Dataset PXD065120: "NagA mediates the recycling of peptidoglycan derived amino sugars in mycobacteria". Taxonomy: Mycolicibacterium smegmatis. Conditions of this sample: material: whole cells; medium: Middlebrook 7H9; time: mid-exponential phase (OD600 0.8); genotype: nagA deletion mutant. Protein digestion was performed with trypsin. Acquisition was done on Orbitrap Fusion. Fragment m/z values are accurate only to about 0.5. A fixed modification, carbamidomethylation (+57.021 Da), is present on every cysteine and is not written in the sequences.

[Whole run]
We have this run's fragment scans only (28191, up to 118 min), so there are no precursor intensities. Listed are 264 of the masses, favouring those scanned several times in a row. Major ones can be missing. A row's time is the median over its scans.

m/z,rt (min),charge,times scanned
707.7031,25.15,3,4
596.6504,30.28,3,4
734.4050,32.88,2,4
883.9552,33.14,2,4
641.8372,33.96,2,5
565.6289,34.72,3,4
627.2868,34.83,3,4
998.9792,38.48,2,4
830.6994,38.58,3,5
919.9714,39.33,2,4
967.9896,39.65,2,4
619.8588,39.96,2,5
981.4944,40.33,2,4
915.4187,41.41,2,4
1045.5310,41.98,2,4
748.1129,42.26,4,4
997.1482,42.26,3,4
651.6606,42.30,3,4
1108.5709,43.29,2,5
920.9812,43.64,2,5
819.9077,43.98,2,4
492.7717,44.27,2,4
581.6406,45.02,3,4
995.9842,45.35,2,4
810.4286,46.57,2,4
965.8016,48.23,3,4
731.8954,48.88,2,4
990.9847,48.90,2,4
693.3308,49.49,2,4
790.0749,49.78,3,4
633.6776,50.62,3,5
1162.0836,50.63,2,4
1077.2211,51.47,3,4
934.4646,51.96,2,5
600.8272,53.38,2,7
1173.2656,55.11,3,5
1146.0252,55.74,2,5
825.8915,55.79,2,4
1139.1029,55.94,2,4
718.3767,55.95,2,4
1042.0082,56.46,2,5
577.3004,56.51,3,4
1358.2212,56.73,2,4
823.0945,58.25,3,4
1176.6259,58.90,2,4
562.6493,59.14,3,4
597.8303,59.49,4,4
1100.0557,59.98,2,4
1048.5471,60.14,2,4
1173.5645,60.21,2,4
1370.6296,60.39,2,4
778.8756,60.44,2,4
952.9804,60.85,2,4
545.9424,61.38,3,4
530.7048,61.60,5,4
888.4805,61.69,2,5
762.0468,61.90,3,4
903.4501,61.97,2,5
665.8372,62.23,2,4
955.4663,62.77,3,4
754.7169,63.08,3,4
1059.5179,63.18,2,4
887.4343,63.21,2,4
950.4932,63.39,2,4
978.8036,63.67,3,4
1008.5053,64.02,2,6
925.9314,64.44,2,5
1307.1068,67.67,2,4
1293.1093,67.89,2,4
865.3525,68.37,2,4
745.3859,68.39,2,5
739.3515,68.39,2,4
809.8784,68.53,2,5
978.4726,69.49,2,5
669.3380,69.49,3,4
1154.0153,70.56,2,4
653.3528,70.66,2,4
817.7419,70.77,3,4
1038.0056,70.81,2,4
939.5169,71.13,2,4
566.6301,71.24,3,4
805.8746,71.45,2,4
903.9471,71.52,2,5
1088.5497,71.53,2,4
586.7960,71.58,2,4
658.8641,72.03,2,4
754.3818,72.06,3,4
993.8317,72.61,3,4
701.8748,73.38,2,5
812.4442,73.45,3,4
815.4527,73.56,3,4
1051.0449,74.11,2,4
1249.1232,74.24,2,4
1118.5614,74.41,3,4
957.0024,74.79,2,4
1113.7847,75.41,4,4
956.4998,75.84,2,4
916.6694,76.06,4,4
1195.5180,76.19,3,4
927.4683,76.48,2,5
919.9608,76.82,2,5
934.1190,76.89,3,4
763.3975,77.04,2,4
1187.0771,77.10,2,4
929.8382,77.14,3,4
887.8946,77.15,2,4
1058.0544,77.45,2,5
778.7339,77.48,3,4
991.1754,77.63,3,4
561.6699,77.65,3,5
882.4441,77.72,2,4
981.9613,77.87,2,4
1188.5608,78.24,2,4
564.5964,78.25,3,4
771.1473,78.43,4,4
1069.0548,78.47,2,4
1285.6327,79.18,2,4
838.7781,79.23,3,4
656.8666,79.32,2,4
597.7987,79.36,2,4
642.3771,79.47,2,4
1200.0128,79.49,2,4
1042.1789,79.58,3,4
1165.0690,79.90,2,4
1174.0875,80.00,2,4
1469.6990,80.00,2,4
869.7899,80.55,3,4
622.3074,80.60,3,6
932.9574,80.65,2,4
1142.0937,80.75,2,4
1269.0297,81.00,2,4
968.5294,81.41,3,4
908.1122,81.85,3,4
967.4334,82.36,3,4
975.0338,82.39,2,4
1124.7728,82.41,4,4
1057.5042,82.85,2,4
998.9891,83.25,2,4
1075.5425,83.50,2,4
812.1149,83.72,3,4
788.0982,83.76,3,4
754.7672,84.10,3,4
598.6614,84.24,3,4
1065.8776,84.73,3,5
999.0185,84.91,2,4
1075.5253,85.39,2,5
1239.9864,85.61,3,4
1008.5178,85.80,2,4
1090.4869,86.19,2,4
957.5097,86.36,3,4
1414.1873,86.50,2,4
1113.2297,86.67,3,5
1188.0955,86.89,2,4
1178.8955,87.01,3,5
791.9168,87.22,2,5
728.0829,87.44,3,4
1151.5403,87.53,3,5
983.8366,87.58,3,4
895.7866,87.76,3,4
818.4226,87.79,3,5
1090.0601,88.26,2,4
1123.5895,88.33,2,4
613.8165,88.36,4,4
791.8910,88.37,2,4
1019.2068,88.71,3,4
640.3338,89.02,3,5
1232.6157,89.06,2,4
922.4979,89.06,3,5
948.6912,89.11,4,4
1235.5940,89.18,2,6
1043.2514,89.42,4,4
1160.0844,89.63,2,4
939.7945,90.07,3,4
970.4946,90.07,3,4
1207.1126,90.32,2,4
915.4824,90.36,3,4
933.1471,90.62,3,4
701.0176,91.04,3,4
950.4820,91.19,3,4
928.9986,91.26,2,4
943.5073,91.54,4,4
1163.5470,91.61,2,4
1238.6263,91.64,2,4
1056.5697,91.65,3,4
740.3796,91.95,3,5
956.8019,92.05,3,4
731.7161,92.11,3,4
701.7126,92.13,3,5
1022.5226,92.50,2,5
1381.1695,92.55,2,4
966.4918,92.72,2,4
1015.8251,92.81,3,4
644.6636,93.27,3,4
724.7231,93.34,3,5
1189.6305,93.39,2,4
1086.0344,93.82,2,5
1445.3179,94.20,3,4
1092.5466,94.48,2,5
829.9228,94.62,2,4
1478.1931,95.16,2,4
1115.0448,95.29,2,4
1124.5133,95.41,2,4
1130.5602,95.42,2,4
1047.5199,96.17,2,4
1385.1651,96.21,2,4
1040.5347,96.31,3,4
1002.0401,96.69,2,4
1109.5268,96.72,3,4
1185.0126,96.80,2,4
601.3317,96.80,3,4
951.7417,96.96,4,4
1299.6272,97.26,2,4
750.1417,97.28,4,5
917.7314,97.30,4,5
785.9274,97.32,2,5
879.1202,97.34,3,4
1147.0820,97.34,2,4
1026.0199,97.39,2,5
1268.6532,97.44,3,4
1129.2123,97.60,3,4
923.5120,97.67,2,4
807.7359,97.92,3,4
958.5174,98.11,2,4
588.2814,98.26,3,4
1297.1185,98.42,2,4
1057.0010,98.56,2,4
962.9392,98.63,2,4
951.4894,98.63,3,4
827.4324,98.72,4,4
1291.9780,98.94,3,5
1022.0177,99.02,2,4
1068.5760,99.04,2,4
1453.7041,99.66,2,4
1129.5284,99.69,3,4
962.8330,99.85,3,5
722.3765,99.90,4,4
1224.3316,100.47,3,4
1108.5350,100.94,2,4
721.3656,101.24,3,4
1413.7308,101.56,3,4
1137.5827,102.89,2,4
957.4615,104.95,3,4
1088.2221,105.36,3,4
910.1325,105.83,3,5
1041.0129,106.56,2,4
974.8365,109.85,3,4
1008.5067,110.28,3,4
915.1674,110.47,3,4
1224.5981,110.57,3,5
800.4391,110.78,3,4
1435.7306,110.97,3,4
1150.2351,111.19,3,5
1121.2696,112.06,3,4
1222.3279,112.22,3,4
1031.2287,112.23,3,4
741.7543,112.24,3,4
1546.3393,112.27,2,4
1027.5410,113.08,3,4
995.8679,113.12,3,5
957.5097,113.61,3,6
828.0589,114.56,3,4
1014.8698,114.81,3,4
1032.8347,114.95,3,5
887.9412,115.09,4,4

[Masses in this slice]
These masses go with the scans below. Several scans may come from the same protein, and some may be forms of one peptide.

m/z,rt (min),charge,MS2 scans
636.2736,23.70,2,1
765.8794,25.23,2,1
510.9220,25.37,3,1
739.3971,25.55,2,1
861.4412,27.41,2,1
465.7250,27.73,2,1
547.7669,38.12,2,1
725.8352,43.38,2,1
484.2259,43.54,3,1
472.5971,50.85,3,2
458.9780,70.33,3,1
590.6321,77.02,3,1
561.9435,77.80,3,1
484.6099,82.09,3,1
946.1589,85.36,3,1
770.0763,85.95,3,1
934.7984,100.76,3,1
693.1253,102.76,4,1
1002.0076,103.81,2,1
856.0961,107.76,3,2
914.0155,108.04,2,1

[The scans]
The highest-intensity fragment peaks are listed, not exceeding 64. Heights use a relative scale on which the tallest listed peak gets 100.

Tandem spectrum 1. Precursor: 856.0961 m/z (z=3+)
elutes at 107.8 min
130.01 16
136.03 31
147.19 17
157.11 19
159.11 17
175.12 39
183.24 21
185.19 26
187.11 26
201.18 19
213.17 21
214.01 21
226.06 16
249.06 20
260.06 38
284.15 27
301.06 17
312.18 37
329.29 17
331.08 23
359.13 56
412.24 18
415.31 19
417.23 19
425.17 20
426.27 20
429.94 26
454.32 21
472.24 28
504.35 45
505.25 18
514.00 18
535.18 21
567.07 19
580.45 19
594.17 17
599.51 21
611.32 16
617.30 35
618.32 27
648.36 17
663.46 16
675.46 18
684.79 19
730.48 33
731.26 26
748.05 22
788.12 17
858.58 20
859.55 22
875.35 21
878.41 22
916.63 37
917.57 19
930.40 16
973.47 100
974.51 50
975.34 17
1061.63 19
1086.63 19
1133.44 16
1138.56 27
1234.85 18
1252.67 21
Suggested sequence: SGDVILTM(ox)GAGDVTM(ox)LGGEILSELR, probability 99%
Peaks accounted for: 175.12 y1; 417.23 y3; 504.35 y4; 730.48 y6; 859.55 y7; 916.63 y8; 973.47 y9; 1086.63 y10; 260.06 b3; 359.13 b4; 472.24 b5; 1133.44 b12; 157.11 y1-H2O; 858.58 y17-H2O^2; 454.32 b5-H2O; 505.25 y4 isotope; 917.57 y8 isotope; 974.51 y9 isotope

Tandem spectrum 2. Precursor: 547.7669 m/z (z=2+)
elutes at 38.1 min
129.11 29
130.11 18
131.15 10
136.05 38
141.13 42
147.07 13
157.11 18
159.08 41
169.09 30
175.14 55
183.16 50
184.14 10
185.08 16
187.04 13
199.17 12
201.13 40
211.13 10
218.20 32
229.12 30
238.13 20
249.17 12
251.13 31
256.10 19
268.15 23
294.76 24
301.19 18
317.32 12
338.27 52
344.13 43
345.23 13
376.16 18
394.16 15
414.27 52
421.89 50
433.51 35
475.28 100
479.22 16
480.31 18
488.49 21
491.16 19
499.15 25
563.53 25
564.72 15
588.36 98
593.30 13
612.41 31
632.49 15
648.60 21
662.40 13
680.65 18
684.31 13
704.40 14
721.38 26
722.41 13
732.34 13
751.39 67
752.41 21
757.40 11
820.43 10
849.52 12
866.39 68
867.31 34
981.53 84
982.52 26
Suggested sequence: LDDYLHYR, probability 99%
Peaks accounted for: 175.14 y1; 338.27 y2; 475.28 y3; 588.36 y4; 294.76 y4^2; 751.39 y5; 866.39 y6; 981.53 y7; 229.12 b2; 344.13 b3; 757.40 b6; 157.11 y1-H2O; 211.13 b2-H2O; 201.13 a2; 479.22 a4; 136.05 Y immonium; 752.41 y5 isotope; 867.31 y6 isotope; 982.52 y7 isotope

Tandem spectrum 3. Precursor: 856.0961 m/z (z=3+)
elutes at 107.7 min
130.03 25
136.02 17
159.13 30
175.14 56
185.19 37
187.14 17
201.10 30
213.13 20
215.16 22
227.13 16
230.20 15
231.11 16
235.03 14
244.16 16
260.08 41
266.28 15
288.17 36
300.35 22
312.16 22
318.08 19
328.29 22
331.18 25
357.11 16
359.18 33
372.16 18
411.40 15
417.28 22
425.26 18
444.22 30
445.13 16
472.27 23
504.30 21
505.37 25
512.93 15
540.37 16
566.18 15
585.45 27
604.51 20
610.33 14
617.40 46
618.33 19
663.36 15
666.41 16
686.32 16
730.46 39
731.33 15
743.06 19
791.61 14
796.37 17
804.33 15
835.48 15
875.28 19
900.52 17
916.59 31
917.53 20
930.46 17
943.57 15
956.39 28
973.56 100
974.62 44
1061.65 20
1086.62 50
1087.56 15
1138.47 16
The same precursor as scan 1 and at about the same time. The peaks in common include scan 1's b5, y1, y3, y4, y6, y8, y9 and y10.
Suggested sequence: SGDVILTM(ox)GAGDVTM(ox)LGGEILSELR, probability 99%
Peaks accounted for: 175.14 y1; 288.17 y2; 417.28 y3; 504.30 y4; 617.40 y5; 730.46 y6; 916.59 y8; 973.56 y9; 1086.62 y10; 260.08 b3; 359.18 b4; 472.27 b5; 585.45 b6; 686.32 b7; 943.57 b10-H2O; 331.18 a4; 618.33 y5 isotope; 731.33 y6 isotope; 917.53 y8 isotope; 974.62 y9 isotope; 1087.56 y10 isotope

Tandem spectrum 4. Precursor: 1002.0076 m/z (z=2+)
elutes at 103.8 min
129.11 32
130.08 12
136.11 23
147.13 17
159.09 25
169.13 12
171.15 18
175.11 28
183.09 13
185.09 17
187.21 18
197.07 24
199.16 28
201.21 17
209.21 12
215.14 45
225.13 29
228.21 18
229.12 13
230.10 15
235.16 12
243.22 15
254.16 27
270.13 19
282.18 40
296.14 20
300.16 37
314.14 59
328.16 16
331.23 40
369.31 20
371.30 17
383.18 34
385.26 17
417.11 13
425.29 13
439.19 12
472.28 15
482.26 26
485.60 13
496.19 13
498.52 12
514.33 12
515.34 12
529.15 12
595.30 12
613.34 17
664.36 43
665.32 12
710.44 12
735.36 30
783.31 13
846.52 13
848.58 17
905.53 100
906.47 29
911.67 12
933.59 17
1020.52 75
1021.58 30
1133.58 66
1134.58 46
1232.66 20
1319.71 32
Suggested sequence: EIGAPTDSVLDGLAGFEGVR, probability 99%
Peaks accounted for: 175.11 y1; 331.23 y3; 664.36 y6; 735.36 y7; 848.58 y8; 905.53 y9; 1020.52 y10; 1133.58 y11; 1232.66 y12; 1319.71 y13; 243.22 b2; 300.16 b3; 371.30 b4; 314.14 y3-NH3; 225.13 b2-H2O; 282.18 b3-H2O; 215.14 a2; 665.32 y6 isotope; 906.47 y9 isotope; 1021.58 y10 isotope; 1134.58 y11 isotope

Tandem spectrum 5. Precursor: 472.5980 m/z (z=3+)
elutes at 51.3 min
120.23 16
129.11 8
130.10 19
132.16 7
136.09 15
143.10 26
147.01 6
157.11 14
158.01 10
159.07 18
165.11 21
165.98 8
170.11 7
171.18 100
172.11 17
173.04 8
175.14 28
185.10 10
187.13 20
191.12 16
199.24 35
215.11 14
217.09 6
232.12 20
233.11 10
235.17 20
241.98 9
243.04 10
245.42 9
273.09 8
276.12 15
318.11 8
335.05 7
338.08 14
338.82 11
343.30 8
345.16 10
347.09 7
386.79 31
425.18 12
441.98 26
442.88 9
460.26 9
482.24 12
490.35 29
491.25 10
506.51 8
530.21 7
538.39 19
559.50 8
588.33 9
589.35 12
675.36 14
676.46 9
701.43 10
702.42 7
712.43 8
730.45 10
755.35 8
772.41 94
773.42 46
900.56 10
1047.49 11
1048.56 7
Suggested sequence: VVVAFQPHLYSR, probability 99%
Peaks accounted for: 175.14 y1; 425.18 y3; 538.39 y4; 675.36 y5; 772.41 y6; 386.79 y6^2; 900.56 y7; 1047.49 y8; 199.24 b2; 157.11 y1-H2O; 755.35 y6-NH3; 171.18 a2; 120.23 F immonium; 136.09 Y immonium; 773.42 y6 isotope; 1048.56 y8 isotope

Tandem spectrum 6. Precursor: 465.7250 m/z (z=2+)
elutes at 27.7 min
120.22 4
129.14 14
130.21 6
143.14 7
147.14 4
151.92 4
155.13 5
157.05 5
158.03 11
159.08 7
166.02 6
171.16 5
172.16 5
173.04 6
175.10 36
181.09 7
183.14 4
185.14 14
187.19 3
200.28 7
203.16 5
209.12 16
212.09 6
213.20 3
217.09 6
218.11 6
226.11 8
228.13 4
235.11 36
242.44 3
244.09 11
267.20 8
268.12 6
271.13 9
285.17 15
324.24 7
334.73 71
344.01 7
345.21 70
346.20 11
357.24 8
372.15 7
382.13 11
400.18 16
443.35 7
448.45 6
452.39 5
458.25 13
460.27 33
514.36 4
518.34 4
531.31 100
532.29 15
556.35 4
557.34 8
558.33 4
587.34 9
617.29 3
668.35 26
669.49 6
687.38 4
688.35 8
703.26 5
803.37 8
Suggested sequence: DFHADGLR, probability 99%
Peaks accounted for: 175.10 y1; 345.21 y3; 460.27 y4; 531.31 y5; 668.35 y6; 334.73 y6^2; 400.18 b3; 158.03 y1-NH3; 271.13 y2-NH3; 514.36 y5-NH3; 382.13 b3-H2O; 235.11 a2; 372.15 a3; 120.22 F immonium; 532.29 y5 isotope; 669.49 y6 isotope

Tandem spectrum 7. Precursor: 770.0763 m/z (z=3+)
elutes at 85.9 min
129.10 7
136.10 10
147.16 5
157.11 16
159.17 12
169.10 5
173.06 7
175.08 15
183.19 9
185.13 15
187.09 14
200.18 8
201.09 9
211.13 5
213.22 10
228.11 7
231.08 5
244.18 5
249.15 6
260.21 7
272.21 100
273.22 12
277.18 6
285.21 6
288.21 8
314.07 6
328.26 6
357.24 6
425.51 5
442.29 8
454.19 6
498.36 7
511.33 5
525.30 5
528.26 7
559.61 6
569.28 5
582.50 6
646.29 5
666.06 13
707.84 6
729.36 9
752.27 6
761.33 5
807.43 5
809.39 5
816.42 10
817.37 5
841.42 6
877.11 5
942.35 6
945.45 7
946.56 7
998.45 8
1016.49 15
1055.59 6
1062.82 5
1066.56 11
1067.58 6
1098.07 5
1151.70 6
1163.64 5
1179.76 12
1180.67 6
Suggested sequence: LAEELGRPLSLIAESDLNDPR, probability 99%
Peaks accounted for: 175.08 y1; 272.21 y2; 729.36 y6; 816.42 y7; 945.45 y8; 1016.49 y9; 877.11 y16^2; 1098.07 y20^2; 185.13 b2; 1066.56 b10; 1179.76 b11; 998.45 y9-H2O; 157.11 a2 or y1-H2O; 817.37 y7 isotope; 1180.67 b11 isotope

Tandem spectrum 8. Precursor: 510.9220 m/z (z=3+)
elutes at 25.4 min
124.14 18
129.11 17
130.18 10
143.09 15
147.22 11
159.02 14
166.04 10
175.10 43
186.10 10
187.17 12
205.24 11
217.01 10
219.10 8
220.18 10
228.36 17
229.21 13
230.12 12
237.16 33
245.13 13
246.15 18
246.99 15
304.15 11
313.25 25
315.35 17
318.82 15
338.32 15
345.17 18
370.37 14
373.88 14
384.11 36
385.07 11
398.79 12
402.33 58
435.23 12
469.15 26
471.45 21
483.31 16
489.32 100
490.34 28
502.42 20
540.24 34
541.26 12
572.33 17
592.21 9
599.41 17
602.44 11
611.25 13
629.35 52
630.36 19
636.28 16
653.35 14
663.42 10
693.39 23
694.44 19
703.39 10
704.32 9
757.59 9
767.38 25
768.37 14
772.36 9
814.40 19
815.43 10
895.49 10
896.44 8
Suggested sequence: VHM(ox)VGIGGAGM(ox)SGVAR, probability 99%
Peaks accounted for: 175.10 y1; 246.15 y2; 345.17 y3; 402.33 y4; 489.32 y5; 636.28 y6; 693.39 y7; 237.16 b2; 483.31 b4; 540.24 b5; 653.35 b6; 767.38 b8; 895.49 b10; 219.10 b2-H2O; 384.11 b3 or b8^2; 490.34 y5 isotope; 541.26 b5 isotope; 768.37 b8 isotope

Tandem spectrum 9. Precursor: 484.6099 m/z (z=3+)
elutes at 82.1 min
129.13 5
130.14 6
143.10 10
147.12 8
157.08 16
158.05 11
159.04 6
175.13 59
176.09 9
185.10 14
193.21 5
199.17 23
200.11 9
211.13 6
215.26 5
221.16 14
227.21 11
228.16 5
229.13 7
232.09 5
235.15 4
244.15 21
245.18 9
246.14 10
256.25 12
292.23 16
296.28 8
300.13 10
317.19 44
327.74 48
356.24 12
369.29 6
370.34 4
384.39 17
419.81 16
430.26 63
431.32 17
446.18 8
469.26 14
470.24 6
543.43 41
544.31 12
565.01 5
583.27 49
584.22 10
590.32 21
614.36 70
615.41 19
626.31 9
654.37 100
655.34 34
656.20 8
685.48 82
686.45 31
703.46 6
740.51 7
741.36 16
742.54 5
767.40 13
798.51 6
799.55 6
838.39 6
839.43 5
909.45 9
Suggested sequence: HM(ox)ALNALAALLAAR, probability 99%
Peaks accounted for: 175.13 y1; 246.14 y2; 317.19 y3; 430.26 y4; 543.43 y5; 614.36 y6; 685.48 y7; 798.51 y8; 143.10 b2^2; 356.24 b3; 469.26 b4; 235.15 b4^2; 583.27 b5; 292.23 b5^2; 654.37 b6; 327.74 b6^2; 767.40 b7; 384.39 b7^2; 838.39 b8; 419.81 b8^2; 909.45 b9; 157.08 y1-H2O; 229.13 y2-NH3; 300.13 y3-NH3; 626.31 a6; 431.32 y4 isotope; 470.24 b4 isotope; 544.31 y5 isotope; 584.22 b5 isotope; 615.41 y6 isotope; 655.34 b6 isotope; 686.45 y7 isotope

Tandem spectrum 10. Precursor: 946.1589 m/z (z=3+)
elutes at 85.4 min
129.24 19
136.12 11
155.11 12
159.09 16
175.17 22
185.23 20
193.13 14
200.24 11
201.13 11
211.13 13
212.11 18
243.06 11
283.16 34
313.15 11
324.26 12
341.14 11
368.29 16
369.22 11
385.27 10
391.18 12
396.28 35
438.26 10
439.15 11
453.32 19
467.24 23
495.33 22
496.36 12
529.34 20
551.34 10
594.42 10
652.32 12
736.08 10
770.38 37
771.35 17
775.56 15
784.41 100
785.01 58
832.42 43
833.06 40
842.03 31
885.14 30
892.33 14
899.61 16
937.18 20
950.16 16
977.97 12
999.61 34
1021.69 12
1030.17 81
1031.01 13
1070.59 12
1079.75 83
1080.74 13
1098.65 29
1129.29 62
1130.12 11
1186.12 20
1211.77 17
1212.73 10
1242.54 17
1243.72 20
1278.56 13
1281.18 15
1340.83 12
Suggested sequence: IAPGGALVVCTDDPGAAALADRTDALGIR, probability 99%
Peaks accounted for: 175.17 y1; 529.34 y5; 736.08 y15^2; 784.41 y16^2; 842.03 y17^2; 899.61 y18^2; 950.16 y19^2; 1030.17 y20^2; 1079.75 y21^2; 1129.29 y22^2; 1278.56 y26^2; 885.14 y27^3; 185.23 b2; 396.28 b5; 467.24 b6; 368.29 a5; 1070.59 y10-NH3 or y21-H2O^2

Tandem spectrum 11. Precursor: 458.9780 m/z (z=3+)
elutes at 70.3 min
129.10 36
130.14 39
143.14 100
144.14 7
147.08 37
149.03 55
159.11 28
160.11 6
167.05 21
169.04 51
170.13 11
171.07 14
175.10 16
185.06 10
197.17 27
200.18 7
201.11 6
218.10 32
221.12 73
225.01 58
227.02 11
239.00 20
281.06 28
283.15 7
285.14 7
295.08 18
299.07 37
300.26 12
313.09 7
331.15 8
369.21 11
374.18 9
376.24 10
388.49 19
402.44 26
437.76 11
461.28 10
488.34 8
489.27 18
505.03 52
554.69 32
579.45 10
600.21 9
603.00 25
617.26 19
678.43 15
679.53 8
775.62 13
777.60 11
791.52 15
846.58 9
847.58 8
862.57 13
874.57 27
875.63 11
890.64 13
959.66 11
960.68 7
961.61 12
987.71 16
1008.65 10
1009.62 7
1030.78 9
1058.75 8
Suggested sequence: GIPVILRPVVLAK, probability 99%
Peaks accounted for: 147.08 y1; 218.10 y2; 331.15 y3; 1008.65 y9; 505.03 y9^2; 554.69 y10^2; 603.00 y11^2; 402.44 y11^3; 171.07 b2; 846.58 b8; 579.45 b11^2; 129.10 y1-H2O; 200.18 y2-H2O; 313.09 y3-H2O; 143.14 a2; 1009.62 y9 isotope

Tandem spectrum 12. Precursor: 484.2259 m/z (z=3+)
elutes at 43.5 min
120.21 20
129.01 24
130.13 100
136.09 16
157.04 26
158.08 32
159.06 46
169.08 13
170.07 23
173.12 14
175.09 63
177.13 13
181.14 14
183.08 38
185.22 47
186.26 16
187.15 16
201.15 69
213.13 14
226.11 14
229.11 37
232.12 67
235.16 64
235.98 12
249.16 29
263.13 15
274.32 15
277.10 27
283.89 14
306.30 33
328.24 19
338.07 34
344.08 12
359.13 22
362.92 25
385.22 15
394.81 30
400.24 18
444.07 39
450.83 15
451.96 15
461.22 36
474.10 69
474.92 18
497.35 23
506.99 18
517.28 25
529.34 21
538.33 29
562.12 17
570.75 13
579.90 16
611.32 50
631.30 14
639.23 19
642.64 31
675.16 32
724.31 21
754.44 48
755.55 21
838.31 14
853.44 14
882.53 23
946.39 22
Suggested sequence: LDFEGTLHDM(ox)TR, probability 99%
Peaks accounted for: 175.09 y1; 675.16 y5; 394.81 y6^2; 946.39 y8; 474.10 y8^2; 229.11 b2; 562.12 b5; 639.23 b11^2; 157.04 y1-H2O; 201.15 a2; 538.33 y4 or y9^2; 120.21 F immonium

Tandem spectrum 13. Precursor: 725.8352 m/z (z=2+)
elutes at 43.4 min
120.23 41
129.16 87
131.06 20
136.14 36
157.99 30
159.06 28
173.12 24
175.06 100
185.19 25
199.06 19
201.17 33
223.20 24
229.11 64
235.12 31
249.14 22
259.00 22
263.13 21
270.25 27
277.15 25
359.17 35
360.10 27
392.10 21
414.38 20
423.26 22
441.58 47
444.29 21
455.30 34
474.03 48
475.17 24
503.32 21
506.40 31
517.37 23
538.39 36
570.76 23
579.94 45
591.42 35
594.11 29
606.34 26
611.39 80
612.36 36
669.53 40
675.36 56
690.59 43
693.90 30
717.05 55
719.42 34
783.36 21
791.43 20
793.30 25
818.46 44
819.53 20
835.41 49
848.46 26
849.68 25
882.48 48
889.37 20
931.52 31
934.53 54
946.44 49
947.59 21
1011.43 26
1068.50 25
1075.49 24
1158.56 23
The same neutral mass as scan 12, at another charge and at about the same time. The peaks in common include that scan's b2, y1, y5, y8 and y8^2.
Suggested sequence: LDFEGTLHDM(ox)TR, probability 99%
Peaks accounted for: 175.06 y1; 423.26 y3; 675.36 y5; 889.37 y7; 946.44 y8; 474.03 y8^2; 1075.49 y9; 669.53 y11^2; 229.11 b2; 201.17 a2; 538.39 y4 or y9^2; 717.05 precursor-H2O^2; 120.23 F immonium; 947.59 y8 isotope

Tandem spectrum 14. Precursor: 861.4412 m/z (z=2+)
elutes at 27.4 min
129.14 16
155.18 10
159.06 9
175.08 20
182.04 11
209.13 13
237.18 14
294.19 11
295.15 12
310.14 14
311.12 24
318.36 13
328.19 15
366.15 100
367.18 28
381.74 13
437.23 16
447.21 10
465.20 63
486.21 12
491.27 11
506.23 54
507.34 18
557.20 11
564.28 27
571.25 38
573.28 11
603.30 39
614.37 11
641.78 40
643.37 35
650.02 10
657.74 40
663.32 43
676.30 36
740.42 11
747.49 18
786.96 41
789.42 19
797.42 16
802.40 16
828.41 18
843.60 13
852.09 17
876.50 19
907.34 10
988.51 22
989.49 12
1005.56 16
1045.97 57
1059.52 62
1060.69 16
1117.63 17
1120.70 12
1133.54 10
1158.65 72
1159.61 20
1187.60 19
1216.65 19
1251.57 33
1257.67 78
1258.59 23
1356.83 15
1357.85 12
Suggested sequence: VEHVVVACSAISHASR, probability 99%
Peaks accounted for: 175.08 y1; 557.20 y5; 828.41 y8; 988.51 y9; 1059.52 y10; 1158.65 y11; 1257.67 y12; 1356.83 y13; 747.49 y14^2; 366.15 b3; 465.20 b4; 564.28 b5; 663.32 b6; 491.27 b9^2; 447.21 b4-H2O; 876.50 b8-H2O; 437.23 a4; 367.18 b3 isotope; 989.49 y9 isotope; 1060.69 y10 isotope; 1159.61 y11 isotope; 1258.59 y12 isotope; 1357.85 y13 isotope

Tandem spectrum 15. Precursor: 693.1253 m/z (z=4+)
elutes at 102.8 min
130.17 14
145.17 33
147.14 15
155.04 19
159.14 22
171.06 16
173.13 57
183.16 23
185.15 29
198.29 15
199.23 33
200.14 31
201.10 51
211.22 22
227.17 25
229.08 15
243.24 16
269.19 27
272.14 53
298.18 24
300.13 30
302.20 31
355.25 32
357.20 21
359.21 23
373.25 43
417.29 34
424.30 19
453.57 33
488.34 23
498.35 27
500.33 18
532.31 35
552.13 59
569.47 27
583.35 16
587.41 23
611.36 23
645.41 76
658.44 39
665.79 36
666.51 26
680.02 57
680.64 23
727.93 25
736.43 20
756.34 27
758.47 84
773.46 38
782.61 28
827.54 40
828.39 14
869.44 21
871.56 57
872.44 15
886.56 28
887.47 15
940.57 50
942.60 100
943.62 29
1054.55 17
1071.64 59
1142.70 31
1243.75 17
Suggested sequence: AQYHAALAHGSNHLVTLVLDAVEALR, probability 90%
Peaks accounted for: 359.21 y3; 488.34 y4; 587.41 y5; 658.44 y6; 773.46 y7; 886.56 y8; 500.33 b4; 611.36 b12^2; 680.02 b13^2; 736.43 b14^2; 942.60 b18^2; 569.47 y5-H2O; 756.34 y7-NH3; 869.44 y8-NH3; 183.16 b2-NH3; 666.51 b19^3 or y19-H2O^3; 887.47 y8 isotope

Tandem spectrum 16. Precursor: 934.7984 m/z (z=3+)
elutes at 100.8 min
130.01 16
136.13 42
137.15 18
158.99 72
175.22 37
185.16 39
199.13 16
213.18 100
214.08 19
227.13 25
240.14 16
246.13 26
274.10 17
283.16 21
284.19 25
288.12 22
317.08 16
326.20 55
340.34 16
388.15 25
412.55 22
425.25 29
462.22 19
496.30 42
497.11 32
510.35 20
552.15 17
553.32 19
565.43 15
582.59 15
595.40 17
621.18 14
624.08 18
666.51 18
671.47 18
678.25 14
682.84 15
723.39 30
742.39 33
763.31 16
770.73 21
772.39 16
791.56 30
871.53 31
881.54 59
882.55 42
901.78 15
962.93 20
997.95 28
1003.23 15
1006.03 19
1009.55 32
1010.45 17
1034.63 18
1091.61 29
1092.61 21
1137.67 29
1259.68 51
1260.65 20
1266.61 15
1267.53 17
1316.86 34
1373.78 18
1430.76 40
Suggested sequence: YGSTGDNLAGTLLSWEQQGTGAVAHIR, probability 99%
Peaks accounted for: 175.22 y1; 288.12 y2; 425.25 y3; 213.18 y3^2; 496.30 y4; 595.40 y5; 666.51 y6; 723.39 y7; 881.54 y9; 1009.55 y10; 1137.67 y11; 1266.61 y12; 770.73 y14^2; 962.93 y18^2; 997.95 y19^2; 678.25 b7-NH3; 136.13 Y immonium; 158.99 W immonium; 882.55 y9 isotope; 1010.45 y10 isotope

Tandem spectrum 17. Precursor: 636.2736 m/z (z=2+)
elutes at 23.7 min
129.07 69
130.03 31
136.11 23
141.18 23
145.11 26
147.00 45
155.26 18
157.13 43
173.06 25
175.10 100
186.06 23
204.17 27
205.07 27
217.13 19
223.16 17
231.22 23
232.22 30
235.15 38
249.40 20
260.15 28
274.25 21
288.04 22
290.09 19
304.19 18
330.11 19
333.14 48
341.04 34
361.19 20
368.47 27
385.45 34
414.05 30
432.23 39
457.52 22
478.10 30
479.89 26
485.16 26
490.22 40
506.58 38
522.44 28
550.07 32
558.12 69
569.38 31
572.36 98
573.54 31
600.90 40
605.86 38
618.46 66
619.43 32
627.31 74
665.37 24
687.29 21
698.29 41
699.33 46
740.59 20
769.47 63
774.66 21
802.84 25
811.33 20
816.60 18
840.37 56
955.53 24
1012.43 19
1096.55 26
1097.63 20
Suggested sequence: SGDGDAAEAHWR, probability 99%
Peaks accounted for: 175.10 y1; 361.19 y2; 569.38 y4; 698.29 y5; 769.47 y6; 385.45 y6^2; 840.37 y7; 955.53 y8; 1012.43 y9; 145.11 b2; 260.15 b3; 432.23 b5; 157.13 y1-H2O; 414.05 b5-H2O; 485.16 b6-H2O; 232.22 a3; 627.31 precursor-H2O^2

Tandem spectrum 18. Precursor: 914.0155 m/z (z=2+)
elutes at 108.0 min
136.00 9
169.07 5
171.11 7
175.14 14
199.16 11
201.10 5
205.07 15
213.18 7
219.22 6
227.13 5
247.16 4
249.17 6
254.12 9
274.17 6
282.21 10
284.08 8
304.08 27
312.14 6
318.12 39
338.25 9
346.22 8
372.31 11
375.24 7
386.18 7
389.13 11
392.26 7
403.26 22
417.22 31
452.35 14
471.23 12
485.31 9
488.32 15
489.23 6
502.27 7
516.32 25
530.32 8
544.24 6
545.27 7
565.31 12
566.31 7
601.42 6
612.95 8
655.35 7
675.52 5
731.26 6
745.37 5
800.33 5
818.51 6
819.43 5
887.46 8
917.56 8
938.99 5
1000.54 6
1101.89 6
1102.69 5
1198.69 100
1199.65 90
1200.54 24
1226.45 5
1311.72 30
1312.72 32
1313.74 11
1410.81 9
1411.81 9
Suggested sequence: IGM(ox)VVLPAIVYFVAYR, probability 99%
Peaks accounted for: 175.14 y1; 338.25 y2; 655.35 y5; 818.51 y6; 917.56 y7; 1198.69 y10; 1311.72 y11; 1410.81 y12; 171.11 b2; 318.12 b3; 417.22 b4; 516.32 b5; 392.26 y3-NH3; 800.33 y6-H2O; 389.13 a4; 488.32 a5; 601.42 a6; 136.00 Y immonium; 1199.65 y10 isotope; 1411.81 y12 isotope

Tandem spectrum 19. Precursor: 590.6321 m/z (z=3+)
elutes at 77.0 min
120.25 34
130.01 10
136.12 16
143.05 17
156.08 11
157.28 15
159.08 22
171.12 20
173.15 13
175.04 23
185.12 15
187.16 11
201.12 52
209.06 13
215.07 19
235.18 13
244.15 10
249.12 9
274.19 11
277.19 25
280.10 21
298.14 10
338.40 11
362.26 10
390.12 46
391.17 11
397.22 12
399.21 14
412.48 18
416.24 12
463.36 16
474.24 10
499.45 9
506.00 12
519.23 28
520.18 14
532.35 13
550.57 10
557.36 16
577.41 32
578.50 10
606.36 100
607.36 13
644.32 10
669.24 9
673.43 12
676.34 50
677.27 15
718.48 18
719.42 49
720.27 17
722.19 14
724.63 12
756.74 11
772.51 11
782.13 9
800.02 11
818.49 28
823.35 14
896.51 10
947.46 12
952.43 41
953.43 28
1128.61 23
Suggested sequence: AHAPEAVFEVLSEASRG, probability 99%
Peaks accounted for: 390.12 y4; 519.23 y5; 606.36 y6; 719.42 y7; 818.49 y8; 947.46 y9; 474.24 y9^2; 209.06 b2; 280.10 b3; 577.41 b6; 676.34 b7; 823.35 b8; 412.48 b8^2; 952.43 b9; 215.07 y2-NH3; 120.25 F immonium; 391.17 y4 isotope; 578.50 b6 isotope; 607.36 y6 isotope; 677.27 b7 isotope; 720.27 y7 isotope; 953.43 b9 isotope

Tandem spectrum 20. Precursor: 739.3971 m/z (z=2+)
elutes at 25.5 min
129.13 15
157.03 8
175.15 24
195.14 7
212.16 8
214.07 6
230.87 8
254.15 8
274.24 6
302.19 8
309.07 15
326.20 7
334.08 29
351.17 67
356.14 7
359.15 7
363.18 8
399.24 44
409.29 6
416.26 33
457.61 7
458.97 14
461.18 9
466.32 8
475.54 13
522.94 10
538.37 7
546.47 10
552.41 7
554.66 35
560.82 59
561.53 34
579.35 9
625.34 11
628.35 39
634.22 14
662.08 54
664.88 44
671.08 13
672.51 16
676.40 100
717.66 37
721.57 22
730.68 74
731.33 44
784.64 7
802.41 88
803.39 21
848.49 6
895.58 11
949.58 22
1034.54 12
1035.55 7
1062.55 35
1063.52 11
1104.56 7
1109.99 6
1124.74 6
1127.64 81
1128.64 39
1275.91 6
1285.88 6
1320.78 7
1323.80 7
Suggested sequence: HGRPLDTATIPGSR, probability 99%
Peaks accounted for: 175.15 y1; 416.26 y4; 802.41 y8; 1127.64 y11; 671.08 y13^2; 195.14 b2; 351.17 b3; 561.53 b5; 676.40 b6; 848.49 b8; 949.58 b9; 475.54 b9^2; 1062.55 b10; 302.19 y3-NH3; 399.24 y4-NH3; 1323.80 y13-NH3; 334.08 b3-NH3; 730.68 precursor-H2O^2; 731.33 precursor-NH3^2; 803.39 y8 isotope; 1063.52 b10 isotope; 1128.64 y11 isotope

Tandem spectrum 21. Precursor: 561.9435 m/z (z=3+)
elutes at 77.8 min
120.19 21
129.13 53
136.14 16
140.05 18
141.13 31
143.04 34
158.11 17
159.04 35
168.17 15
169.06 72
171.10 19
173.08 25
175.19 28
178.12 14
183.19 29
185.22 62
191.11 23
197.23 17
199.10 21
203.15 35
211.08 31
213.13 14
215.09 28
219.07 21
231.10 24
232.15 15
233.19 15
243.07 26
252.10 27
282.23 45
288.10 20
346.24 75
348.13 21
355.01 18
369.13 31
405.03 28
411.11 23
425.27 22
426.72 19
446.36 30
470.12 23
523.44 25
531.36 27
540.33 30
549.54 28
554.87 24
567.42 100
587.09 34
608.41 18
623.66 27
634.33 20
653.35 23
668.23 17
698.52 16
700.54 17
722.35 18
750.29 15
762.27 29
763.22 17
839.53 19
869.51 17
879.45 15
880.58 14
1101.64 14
Suggested sequence: TEPALADM(ox)WLDHLR, probability 99%
Peaks accounted for: 175.19 y1; 288.10 y2; 425.27 y3; 540.33 y4; 653.35 y5; 839.53 y6; 1101.64 y8; 587.09 y9^2; 231.10 b2; 158.11 y1-NH3; 203.15 a2; 213.13 b2-H2O or y3^2; 698.52 b7 or b12^2; 159.04 W immonium

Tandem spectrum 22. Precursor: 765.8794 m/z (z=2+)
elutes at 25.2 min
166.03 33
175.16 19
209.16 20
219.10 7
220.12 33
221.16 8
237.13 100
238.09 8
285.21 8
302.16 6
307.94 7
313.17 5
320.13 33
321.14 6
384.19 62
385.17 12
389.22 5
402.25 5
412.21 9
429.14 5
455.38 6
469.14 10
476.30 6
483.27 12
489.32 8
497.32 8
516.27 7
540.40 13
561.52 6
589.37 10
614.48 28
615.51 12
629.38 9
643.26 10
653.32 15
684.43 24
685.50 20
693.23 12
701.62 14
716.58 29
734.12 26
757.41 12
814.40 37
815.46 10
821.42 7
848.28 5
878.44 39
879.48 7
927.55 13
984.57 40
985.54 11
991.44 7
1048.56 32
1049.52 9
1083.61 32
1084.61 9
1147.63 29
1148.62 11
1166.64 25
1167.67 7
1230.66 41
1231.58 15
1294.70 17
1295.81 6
The same neutral mass as scan 8, at another charge and at about the same time. Recurring here: scan 8's b2, b4, b5, b6, y1, y4, y5 and y7.
Suggested sequence: VHM(ox)VGIGGAGM(ox)SGVAR, probability 99%
Peaks accounted for: 175.16 y1; 402.25 y4; 489.32 y5; 693.23 y7; 821.42 y9; 878.44 y10; 991.44 y11; 1048.56 y12; 1147.63 y13; 1294.70 y14; 716.58 y15^2; 237.13 b2; 384.19 b3; 483.27 b4; 540.40 b5; 653.32 b6; 219.10 b2-H2O; 209.16 a2; 455.38 a4; 385.17 b3 isotope; 879.48 y10 isotope; 1049.52 y12 isotope; 1148.62 y13 isotope; 1295.81 y14 isotope

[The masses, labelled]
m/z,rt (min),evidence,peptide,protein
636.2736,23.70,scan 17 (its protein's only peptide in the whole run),SGDGDAAEAHWR,"Regulatory protein GntR, HTH (A0R2Q8) (rests on one peptide)"
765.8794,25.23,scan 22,VHM(ox)VGIGGAGM(ox)SGVAR,murC
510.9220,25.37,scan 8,VHM(ox)VGIGGAGM(ox)SGVAR,murC
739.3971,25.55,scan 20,HGRPLDTATIPGSR,treZ
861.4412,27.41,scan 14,VEHVVVACSAISHASR,Conserved alanine and leucine rich protein (I7GA12)
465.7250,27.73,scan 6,DFHADGLR,treZ
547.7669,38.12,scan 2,LDDYLHYR,orn
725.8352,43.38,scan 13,LDFEGTLHDM(ox)TR,treZ
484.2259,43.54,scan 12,LDFEGTLHDM(ox)TR,treZ
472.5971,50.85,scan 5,VVVAFQPHLYSR,murC
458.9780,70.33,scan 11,GIPVILRPVVLAK,murC
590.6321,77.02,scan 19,AHAPEAVFEVLSEASRG,Conserved alanine and leucine rich protein (I7GA12)
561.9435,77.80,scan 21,TEPALADM(ox)WLDHLR,treZ
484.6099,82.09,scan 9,HM(ox)ALNALAALLAAR,murC
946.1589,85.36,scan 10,IAPGGALVVCTDDPGAAALADRTDALGIR,murC
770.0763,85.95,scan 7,LAEELGRPLSLIAESDLNDPR,treZ
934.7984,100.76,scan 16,YGSTGDNLAGTLLSWEQQGTGAVAHIR,murC
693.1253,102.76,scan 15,AQYHAALAHGSNHLVTLVLDAVEALR,Conserved alanine and leucine rich protein (I7GA12)
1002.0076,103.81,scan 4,EIGAPTDSVLDGLAGFEGVR,murC
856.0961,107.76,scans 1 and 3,SGDVILTM(ox)GAGDVTM(ox)LGGEILSELR,murC
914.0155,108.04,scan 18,IGM(ox)VVLPAIVYFVAYR,Cytochrome bc1 complex cytochrome b subunit (A0R052)

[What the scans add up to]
- Scans 1, 3, 4, 5, 8, 9, 10, 11, 16 and 22: 8 peptides of UDP-N-acetylmuramate--L-alanine ligase (murC, A0R015). These scans cover residues 13-28, 98-110, 216-244, 248-274, 292-325, 368-379 and 445-469 of its 482 residues.
- Scans 6, 7, 12, 13, 20 and 21: 5 peptides of Malto-oligosyltrehalose trehalohydrolase (treZ, I7G8P5). These scans cover residues 16-27, 235-242, 268-288, 355-368 and 498-511 of its 583 residues.
- Scans 14, 15 and 19: 3 peptides of Conserved alanine and leucine rich protein (MSMEI_5939, I7GA12). These scans cover residues 41-56, 188-213 and 299-315 of its 315 residues.